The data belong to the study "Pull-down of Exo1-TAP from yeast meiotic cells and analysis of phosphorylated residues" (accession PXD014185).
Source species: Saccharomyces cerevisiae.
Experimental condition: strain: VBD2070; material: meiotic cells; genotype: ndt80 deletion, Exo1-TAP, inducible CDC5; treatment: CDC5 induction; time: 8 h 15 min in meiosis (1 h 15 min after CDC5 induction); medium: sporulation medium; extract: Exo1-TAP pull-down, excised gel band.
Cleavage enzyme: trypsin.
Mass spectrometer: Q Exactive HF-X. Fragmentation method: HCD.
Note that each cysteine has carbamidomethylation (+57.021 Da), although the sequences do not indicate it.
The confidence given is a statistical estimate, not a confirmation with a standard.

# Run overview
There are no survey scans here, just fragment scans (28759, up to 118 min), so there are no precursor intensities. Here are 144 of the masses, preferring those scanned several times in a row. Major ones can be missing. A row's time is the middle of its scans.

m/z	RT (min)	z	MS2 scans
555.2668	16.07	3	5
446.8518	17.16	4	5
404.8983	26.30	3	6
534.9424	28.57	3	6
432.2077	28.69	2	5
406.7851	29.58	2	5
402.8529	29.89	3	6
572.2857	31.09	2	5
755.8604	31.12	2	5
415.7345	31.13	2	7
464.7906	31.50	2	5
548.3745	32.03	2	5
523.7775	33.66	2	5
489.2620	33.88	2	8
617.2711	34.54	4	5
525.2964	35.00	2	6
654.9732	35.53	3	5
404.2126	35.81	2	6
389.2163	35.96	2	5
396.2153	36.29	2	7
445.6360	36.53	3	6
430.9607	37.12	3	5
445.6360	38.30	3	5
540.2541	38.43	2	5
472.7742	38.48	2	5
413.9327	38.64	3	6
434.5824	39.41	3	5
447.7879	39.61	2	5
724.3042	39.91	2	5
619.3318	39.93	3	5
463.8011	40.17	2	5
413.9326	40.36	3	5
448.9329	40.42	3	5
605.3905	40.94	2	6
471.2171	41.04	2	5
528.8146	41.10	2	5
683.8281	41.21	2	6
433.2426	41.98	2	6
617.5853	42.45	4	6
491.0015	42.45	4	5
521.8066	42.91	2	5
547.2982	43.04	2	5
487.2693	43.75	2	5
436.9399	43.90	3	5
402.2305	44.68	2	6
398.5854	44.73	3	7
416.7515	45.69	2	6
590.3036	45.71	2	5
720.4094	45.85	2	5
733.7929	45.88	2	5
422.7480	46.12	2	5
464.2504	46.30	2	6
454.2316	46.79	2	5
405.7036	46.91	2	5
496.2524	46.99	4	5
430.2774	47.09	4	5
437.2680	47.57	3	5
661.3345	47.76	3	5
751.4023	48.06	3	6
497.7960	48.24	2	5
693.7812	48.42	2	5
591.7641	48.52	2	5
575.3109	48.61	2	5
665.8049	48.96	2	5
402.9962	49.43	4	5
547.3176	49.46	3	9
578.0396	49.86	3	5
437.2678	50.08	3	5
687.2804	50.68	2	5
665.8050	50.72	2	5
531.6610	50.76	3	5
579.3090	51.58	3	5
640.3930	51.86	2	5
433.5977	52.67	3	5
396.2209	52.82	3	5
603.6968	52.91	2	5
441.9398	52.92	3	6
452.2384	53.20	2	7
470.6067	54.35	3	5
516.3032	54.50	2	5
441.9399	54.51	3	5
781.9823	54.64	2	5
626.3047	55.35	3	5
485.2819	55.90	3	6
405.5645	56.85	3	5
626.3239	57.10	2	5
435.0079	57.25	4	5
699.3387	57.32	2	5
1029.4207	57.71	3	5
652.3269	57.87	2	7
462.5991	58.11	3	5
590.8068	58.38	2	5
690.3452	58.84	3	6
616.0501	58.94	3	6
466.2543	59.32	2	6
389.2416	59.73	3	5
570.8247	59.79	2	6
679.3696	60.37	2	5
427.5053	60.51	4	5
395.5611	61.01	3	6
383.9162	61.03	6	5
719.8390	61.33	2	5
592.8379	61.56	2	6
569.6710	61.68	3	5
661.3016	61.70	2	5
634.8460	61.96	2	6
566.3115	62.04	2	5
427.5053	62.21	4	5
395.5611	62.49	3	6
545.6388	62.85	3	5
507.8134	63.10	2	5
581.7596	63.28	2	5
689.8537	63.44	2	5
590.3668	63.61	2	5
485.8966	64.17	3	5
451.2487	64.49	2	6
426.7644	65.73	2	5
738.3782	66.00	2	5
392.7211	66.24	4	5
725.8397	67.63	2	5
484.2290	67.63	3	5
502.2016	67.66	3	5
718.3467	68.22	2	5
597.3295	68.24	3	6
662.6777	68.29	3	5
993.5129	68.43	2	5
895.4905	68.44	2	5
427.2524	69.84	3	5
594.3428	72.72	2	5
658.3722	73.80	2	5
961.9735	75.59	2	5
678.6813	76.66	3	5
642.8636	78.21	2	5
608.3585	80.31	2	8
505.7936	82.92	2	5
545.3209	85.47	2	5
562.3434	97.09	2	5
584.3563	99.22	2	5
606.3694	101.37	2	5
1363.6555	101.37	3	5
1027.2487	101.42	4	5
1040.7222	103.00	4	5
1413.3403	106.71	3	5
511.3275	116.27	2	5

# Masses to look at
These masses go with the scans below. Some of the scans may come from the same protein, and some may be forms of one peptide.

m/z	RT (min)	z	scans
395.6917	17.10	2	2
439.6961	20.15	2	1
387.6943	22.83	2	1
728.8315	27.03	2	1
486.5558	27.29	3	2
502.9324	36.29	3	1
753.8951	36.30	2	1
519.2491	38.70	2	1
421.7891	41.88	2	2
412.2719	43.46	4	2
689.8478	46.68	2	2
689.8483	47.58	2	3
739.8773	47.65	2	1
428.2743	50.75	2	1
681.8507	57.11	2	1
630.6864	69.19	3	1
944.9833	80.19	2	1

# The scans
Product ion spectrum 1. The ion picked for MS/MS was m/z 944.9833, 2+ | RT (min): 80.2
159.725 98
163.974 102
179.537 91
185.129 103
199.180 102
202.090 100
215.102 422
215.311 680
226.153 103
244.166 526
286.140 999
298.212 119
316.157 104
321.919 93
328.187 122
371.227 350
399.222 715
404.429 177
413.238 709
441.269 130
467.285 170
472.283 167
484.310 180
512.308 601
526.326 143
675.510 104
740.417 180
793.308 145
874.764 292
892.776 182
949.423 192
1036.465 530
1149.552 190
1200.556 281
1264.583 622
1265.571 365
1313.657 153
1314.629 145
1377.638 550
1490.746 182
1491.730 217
Ranked matches:
  VDALLIDISSNM(ox)EDLPK - 0.99
From: Sporulation-specific protein 22 (SPO22, P40511)
Labelled peaks:
244.166  y2
472.283  y4
949.423  y8
1036.465  y9
1149.552  y10
1264.583  y11
1377.638  y12
1490.746  y13
215.102  b2
286.140  b3
399.222  b4
512.308  b5
740.417  b7
226.153  y2-H2O
1313.657  y12-CH4SO
371.227  a4
484.310  a5
185.129  internal-AL
298.212  internal-ALL
413.238  internal-DALL

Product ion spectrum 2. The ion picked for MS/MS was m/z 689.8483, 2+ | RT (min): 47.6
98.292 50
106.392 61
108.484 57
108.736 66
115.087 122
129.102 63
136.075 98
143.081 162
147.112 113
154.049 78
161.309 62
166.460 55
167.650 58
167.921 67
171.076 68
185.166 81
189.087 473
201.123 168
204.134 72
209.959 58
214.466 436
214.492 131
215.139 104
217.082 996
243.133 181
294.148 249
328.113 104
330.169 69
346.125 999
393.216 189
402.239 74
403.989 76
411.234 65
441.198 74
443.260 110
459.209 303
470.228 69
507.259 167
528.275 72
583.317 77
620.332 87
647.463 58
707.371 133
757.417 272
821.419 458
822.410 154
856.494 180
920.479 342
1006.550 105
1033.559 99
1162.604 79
Ranked matches:
  SEELVNSINVM(ox)K - 0.99
From: Sporulation-specific protein 22 (SPO22, P40511)
Labelled peaks:
147.112  y1
294.148  y2
393.216  y3
507.259  y4
620.332  y5
707.371  y6
821.419  y7
920.479  y8
1033.559  y9
1162.604  y10
217.082  b2
346.125  b3
459.209  b4
129.102  y1-H2O
443.260  y4-CH4SO
757.417  y7-CH4SO
328.113  b3-H2O
441.198  b4-H2O
189.087  a2
201.123  internal-SI
215.139  internal-EL-CO
243.133  internal-EL

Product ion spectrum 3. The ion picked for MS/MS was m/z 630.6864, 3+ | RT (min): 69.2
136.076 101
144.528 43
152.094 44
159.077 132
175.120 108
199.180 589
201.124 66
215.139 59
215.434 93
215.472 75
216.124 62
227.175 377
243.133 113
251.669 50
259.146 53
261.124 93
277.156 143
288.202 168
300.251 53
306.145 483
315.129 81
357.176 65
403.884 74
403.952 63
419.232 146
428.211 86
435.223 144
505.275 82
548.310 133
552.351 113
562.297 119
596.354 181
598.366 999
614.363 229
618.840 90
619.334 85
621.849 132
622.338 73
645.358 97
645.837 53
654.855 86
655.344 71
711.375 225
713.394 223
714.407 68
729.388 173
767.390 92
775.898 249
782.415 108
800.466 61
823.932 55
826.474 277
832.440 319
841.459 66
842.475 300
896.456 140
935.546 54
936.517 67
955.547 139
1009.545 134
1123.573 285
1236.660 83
Ranked matches:
  ILLENAINLNHEVELR - 0.99
From: Sporulation-specific protein 22 (SPO22, P40511)
Labelled peaks:
175.120  y1
288.202  y2
645.358  y5
782.415  y6
896.456  y7
1009.545  y8
505.275  y8++
1123.573  y9
562.297  y9++
1236.660  y10
618.840  y10++
711.375  y12++
775.898  y13++
832.440  y14++
227.175  b2
645.837  y11-NH3++
767.390  y13-NH3++
823.932  y14-NH3++
199.180  a2
315.129  internal-ENA
357.176  internal-LEN
428.211  internal-LENA

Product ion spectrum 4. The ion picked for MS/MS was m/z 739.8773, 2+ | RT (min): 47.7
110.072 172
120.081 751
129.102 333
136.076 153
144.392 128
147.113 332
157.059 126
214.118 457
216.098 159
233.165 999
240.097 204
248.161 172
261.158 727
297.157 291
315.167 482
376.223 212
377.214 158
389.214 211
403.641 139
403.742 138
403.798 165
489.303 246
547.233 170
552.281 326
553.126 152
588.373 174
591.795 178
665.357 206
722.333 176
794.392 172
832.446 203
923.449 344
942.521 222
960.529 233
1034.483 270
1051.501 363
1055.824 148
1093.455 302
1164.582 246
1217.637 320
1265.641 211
Ranked matches:
  VNTLQEELYQNK - 0.99
From: Nuclear import-related protein (NIP100, A6ZW79)
Labelled peaks:
147.113  y1
261.158  y2
389.214  y3
552.281  y4
665.357  y5
794.392  y6
923.449  y7
1051.501  y8
1164.582  y9
1265.641  y10
214.118  b2
315.167  b3
129.102  y1-H2O
1034.483  y8-NH3
297.157  b3-H2O
216.098  internal-NT
136.076  imm(Y)

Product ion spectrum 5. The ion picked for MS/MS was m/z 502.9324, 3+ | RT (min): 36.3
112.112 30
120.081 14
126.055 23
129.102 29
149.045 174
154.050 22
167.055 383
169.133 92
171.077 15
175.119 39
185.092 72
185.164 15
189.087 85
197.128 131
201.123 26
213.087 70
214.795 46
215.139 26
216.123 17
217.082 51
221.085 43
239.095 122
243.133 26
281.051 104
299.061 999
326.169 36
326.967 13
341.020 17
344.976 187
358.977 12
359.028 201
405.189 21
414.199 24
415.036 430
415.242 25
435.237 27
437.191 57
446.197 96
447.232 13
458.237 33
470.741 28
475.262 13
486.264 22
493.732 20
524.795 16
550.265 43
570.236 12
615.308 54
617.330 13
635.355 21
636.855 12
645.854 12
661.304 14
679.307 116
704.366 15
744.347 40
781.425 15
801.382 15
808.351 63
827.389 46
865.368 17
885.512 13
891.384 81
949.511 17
Against scan 2, this peptide measures about 128.09 Da heavier. Recurring here: scan 2's b2. Shifted by that mass: scan 2's y4 to 635.355 (y5 here), y7 to 949.511 (y8 here).
Ranked matches:
  SEELVNSINVM(ox)KK - 0.90
From: Sporulation-specific protein 22 (SPO22, P40511)
Labelled peaks:
635.355  y5
949.511  y8
475.262  y8++
524.795  y9++
645.854  y11++
217.082  b2
129.102  y1-H2O
885.512  y8-CH4SO
636.855  y11-H2O++
189.087  a2

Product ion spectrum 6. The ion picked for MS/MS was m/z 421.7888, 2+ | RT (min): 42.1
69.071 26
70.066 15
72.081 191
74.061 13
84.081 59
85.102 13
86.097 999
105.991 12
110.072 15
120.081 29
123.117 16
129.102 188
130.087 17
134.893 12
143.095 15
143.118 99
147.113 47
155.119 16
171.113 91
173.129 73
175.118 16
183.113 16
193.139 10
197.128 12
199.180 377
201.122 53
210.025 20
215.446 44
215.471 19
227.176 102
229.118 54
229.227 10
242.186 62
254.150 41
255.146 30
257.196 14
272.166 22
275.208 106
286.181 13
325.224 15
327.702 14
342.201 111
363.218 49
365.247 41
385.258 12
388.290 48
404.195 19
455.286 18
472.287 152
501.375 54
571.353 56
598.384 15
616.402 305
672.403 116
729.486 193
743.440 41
Ranked matches:
  ILDILKK - 0.98
From: Sporulation-specific protein 22 (SPO22, P40511) (or a close relative)
Labelled peaks:
147.113  y1
275.208  y2
388.290  y3
501.375  y4
616.402  y5
729.486  y6
365.247  y6++
227.176  b2
342.201  b3
455.286  b4
129.102  y1-H2O
130.087  y1-NH3
257.196  y2-H2O
199.180  a2
201.122  internal-LD-CO
229.118  internal-LD
242.186  internal-LK
84.081  imm(K-NH3)
86.097  imm(L/I)

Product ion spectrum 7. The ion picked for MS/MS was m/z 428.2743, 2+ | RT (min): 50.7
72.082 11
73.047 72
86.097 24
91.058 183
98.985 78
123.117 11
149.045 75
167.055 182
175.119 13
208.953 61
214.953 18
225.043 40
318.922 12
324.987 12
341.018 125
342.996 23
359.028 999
Ranked matches: no confident match

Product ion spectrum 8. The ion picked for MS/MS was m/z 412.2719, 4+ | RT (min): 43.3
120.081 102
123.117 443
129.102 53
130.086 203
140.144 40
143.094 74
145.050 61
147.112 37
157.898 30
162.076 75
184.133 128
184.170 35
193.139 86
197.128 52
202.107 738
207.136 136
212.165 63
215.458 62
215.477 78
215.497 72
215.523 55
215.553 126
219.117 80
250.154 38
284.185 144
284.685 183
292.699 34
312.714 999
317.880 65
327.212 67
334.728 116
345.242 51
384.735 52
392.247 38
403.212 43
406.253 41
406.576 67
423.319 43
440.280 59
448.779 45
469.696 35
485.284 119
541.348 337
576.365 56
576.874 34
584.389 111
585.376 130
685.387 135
Ranked matches: none found

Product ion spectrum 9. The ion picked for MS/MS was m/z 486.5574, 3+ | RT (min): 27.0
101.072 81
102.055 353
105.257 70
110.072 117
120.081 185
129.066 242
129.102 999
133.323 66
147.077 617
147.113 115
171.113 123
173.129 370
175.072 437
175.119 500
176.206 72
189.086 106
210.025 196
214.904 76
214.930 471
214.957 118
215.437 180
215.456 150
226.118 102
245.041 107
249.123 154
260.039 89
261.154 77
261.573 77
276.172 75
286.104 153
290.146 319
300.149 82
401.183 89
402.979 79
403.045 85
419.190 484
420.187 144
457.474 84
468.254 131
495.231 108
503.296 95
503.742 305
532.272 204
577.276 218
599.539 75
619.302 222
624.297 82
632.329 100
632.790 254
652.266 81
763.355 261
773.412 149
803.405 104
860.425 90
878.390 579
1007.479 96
Ranked matches:
  SSEFKDGSSLEDR as its M+1 isotope - 0.99
From: Sporulation-specific protein 22 (SPO22, P40511)
Labelled peaks:
175.119  y1
290.146  y2
419.190  y3
532.272  y4
619.302  y5
763.355  y7
878.390  y8
503.742  y9++
577.276  y10++
175.072  b2
401.183  y3-H2O
495.231  y9-NH3++
632.790  y11-H2O++
286.104  b3-H2O
147.077  a2
276.172  internal-FK
102.055  imm(E)
120.081  imm(F)

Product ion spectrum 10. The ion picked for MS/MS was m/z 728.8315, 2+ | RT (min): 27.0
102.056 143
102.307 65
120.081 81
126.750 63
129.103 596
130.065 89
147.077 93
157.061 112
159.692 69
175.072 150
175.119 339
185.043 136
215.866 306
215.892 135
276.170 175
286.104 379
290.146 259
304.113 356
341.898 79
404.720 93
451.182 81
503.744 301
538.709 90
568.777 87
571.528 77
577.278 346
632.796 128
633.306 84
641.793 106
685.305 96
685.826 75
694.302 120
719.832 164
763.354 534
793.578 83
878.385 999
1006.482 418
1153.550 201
Ranked matches:
  SSEFKDGSSLEDR - 0.99
From: Sporulation-specific protein 22 (SPO22, P40511)
Labelled peaks:
175.119  y1
290.146  y2
763.354  y7
878.385  y8
1006.482  y9
503.744  y9++
1153.550  y10
577.278  y10++
641.793  y11++
175.072  b2
304.113  b3
451.182  b4
694.302  b6
632.796  y11-H2O++
157.061  b2-H2O
286.104  b3-H2O
147.077  a2
719.832  prec-H2O++
276.170  internal-FK
102.056  imm(E)
120.081  imm(F)

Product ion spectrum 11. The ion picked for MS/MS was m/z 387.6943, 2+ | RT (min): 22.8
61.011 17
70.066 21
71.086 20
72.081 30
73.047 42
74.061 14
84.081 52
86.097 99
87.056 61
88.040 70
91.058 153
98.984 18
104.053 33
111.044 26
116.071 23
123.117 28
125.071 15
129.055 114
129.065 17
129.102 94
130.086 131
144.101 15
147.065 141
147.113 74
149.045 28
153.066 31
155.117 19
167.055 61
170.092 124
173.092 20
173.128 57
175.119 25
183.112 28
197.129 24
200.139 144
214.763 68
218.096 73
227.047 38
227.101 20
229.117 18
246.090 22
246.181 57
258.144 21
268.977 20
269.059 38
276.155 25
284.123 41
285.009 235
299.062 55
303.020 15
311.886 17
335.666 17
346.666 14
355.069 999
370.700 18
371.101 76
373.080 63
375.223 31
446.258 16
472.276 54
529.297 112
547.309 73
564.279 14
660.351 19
Ranked matches:
  NMGPEVK - 0.99
From: Sporulation-specific protein 22 (SPO22, P40511)
Labelled peaks:
147.113  y1
246.181  y2
375.223  y3
472.276  y4
529.297  y5
246.090  b2
129.102  y1-H2O
130.086  y1-NH3
87.056  a1
218.096  a2
70.066  imm(P)
72.081  imm(V)
84.081  imm(K-NH3)
104.053  imm(M)

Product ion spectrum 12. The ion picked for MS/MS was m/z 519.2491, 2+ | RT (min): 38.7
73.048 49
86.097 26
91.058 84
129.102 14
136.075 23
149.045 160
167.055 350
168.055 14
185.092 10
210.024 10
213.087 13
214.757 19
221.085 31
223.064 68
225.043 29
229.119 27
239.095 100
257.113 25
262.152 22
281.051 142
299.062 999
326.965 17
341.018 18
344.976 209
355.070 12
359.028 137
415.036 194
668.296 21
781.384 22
Ranked matches:
  (+26)-TELYQDSR - 0.40
From: Sporulation-specific protein 22 (SPO22, P40511), if the peptide is right
Labelled peaks:
262.152  y2
668.296  y5
781.384  y6
257.113  b2
229.119  a2
86.097  imm(L/I)
136.075  imm(Y)

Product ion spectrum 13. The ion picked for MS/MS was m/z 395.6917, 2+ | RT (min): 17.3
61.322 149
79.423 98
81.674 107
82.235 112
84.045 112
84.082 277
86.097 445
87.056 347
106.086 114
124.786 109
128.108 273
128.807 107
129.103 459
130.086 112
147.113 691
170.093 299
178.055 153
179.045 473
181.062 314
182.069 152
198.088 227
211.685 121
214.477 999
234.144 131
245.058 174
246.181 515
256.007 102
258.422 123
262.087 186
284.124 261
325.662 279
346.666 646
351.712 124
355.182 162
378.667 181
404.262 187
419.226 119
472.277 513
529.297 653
Relative to scan 11, the neutral mass is about 15.99 Da heavier. Recurring here: that scan's y1, y2, y4 and y5. Moved by the same mass: that scan's b2 to 262.087.
Ranked matches:
  NM(ox)GPEVK - 0.98
From: Sporulation-specific protein 22 (SPO22, P40511)
Labelled peaks:
147.113  y1
246.181  y2
472.277  y4
529.297  y5
262.087  b2
129.103  y1-H2O
130.086  y1-NH3
198.088  b2-CH4SO
245.058  b2-NH3
87.056  a1
284.124  internal-GPE
84.045  imm(E-H2O)
84.082  imm(K-NH3)

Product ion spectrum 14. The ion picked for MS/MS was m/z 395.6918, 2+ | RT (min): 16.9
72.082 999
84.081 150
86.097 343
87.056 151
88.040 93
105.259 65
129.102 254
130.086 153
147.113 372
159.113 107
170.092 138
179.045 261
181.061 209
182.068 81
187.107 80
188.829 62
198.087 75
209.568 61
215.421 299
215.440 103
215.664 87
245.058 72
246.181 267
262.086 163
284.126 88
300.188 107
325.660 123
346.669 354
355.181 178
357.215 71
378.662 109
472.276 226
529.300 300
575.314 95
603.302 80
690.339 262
Same precursor as scan 13 and at about the same time. The peaks in common include that scan's b2, y1, y2, y4 and y5.
Ranked matches:
  NM(ox)GPEVK - 0.98
From: Sporulation-specific protein 22 (SPO22, P40511)
Labelled peaks:
147.113  y1
246.181  y2
472.276  y4
529.300  y5
262.086  b2
129.102  y1-H2O
130.086  y1-NH3
357.215  y3-H2O
198.087  b2-CH4SO
245.058  b2-NH3
87.056  a1
284.126  internal-GPE
72.082  imm(V)
84.081  imm(K-NH3)

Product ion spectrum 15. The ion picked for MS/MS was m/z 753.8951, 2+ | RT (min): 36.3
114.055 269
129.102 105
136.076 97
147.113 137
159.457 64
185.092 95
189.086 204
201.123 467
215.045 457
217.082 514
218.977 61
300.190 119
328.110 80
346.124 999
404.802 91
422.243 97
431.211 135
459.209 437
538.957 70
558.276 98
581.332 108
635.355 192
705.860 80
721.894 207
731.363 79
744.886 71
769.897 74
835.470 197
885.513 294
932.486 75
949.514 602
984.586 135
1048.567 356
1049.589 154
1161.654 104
The same neutral mass as scan 5, in a different charge state and at about the same time. Recurring here: scan 5's b2, y5 and y8.
Ranked matches:
  SEELVNSINVM(ox)KK - 0.99
From: Sporulation-specific protein 22 (SPO22, P40511)
Labelled peaks:
147.113  y1
422.243  y3
635.355  y5
835.470  y7
949.514  y8
581.332  y10++
217.082  b2
346.124  b3
459.209  b4
558.276  b5
129.102  y1-H2O
885.513  y8-CH4SO
932.486  y8-NH3
984.586  y9-CH4SO
328.110  b3-H2O
189.086  a2
431.211  a4
721.894  prec-CH4SO++
744.886  prec-H2O++
201.123  internal-SI

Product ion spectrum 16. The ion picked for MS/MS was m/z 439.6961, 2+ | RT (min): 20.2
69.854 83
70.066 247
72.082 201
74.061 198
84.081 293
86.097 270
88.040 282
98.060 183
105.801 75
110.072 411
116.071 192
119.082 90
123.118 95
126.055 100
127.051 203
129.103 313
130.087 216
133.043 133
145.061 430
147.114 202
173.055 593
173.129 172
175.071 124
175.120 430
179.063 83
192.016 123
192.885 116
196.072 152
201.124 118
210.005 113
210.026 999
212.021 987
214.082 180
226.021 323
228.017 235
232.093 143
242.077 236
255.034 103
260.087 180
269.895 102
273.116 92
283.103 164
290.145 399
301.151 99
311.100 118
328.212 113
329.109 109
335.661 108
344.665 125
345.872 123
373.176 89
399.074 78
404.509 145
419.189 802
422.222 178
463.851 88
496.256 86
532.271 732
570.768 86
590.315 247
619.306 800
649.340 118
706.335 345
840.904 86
Ranked matches:
  DGSSLEDR - 0.99
From: Sporulation-specific protein 22 (SPO22, P40511)
Labelled peaks:
175.120  y1
290.145  y2
419.189  y3
532.271  y4
619.306  y5
706.335  y6
173.055  b2
260.087  b3
273.116  y2-NH3
301.151  y5-H2O++
344.665  y6-H2O++
373.176  y7-H2O++
242.077  b3-H2O
329.109  b4-H2O
88.040  a1
145.061  a2
232.093  a3
173.129  internal-SL-CO
175.071  internal-SS
201.124  internal-SL
86.097  imm(L/I)

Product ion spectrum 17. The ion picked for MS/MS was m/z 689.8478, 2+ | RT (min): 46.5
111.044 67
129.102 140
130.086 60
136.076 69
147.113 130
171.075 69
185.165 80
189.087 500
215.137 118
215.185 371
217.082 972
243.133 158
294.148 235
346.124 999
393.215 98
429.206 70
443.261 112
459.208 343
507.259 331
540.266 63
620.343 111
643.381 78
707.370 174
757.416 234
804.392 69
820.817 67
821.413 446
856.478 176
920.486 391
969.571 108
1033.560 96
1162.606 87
The same precursor as scan 2. Shared peaks include that scan's y3, y4, y5, y6, y7, y8, y9 and y10.
Ranked matches:
  SEELVNSINVM(ox)K - 0.99
From: Sporulation-specific protein 22 (SPO22, P40511)
Labelled peaks:
147.113  y1
294.148  y2
393.215  y3
507.259  y4
620.343  y5
707.370  y6
821.413  y7
920.486  y8
1033.560  y9
1162.606  y10
217.082  b2
346.124  b3
459.208  b4
129.102  y1-H2O
130.086  y1-NH3
443.261  y4-CH4SO
643.381  y6-CH4SO
757.416  y7-CH4SO
804.392  y7-NH3
969.571  y9-CH4SO
540.266  b5-H2O
189.087  a2
215.137  internal-EL-CO
243.133  internal-EL
429.206  internal-NSIN

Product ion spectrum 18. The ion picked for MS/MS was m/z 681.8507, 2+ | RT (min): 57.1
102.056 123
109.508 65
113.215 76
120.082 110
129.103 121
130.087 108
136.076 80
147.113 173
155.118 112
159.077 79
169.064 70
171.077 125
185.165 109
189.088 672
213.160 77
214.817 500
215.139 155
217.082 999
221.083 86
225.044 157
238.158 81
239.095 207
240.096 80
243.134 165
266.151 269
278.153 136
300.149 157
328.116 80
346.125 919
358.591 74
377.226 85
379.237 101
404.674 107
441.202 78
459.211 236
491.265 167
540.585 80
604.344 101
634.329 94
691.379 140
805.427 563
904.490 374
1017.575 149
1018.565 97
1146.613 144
Against scan 17, this peptide measures about 15.99 Da lighter. Recurring here: that scan's b2, b3, b4 and y1. Shifted by that mass: scan 17's y2 to 278.153, y3 to 377.226, y4 to 491.265, y5 to 604.344, y6 to 691.379.
Ranked matches:
  SEELVNSINVMK - 0.99
From: Sporulation-specific protein 22 (SPO22, P40511)
Labelled peaks:
147.113  y1
278.153  y2
377.226  y3
491.265  y4
604.344  y5
691.379  y6
805.427  y7
904.490  y8
1017.575  y9
1146.613  y10
217.082  b2
346.125  b3
459.211  b4
129.103  y1-H2O
130.087  y1-NH3
328.116  b3-H2O
441.202  b4-H2O
189.088  a2
185.165  internal-LV-CO
213.160  internal-LV
215.139  internal-EL-CO
243.134  internal-EL
102.056  imm(E)

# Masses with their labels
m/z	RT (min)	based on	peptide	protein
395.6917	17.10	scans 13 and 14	NM(ox)GPEVK	SPO22
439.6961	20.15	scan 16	DGSSLEDR	SPO22
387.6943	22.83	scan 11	NMGPEVK	SPO22
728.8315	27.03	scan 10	SSEFKDGSSLEDR	SPO22
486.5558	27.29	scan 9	SSEFKDGSSLEDR as its M+1 isotope	SPO22
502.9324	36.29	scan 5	SEELVNSINVM(ox)KK	SPO22
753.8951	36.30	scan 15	SEELVNSINVM(ox)KK	SPO22
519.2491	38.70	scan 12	(+26)-TELYQDSR (only a guess)	SPO22, if the peptide is right
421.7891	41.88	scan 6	ILDILKK	SPO22 (or a close relative)
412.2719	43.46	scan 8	unknown	-
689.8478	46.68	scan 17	SEELVNSINVM(ox)K	SPO22
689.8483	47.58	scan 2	SEELVNSINVM(ox)K	SPO22
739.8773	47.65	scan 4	VNTLQEELYQNK	NIP100
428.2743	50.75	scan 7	unknown	-
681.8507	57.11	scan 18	SEELVNSINVMK	SPO22
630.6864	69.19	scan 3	ILLENAINLNHEVELR	SPO22
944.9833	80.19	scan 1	VDALLIDISSNM(ox)EDLPK	SPO22

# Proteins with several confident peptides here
- Scans 1, 2, 3, 5, 6, 9, 10, 11, 13, 14, 15, 16, 17 and 18: 8 peptides of Sporulation-specific protein 22 (SPO22, P40511). These scans cover residues 755-780, 807-813, 822-838, 852-858 and 868-883 of its 975 residues. 1 of the peptides could also come from a close relative. Scan 12 may belong here too.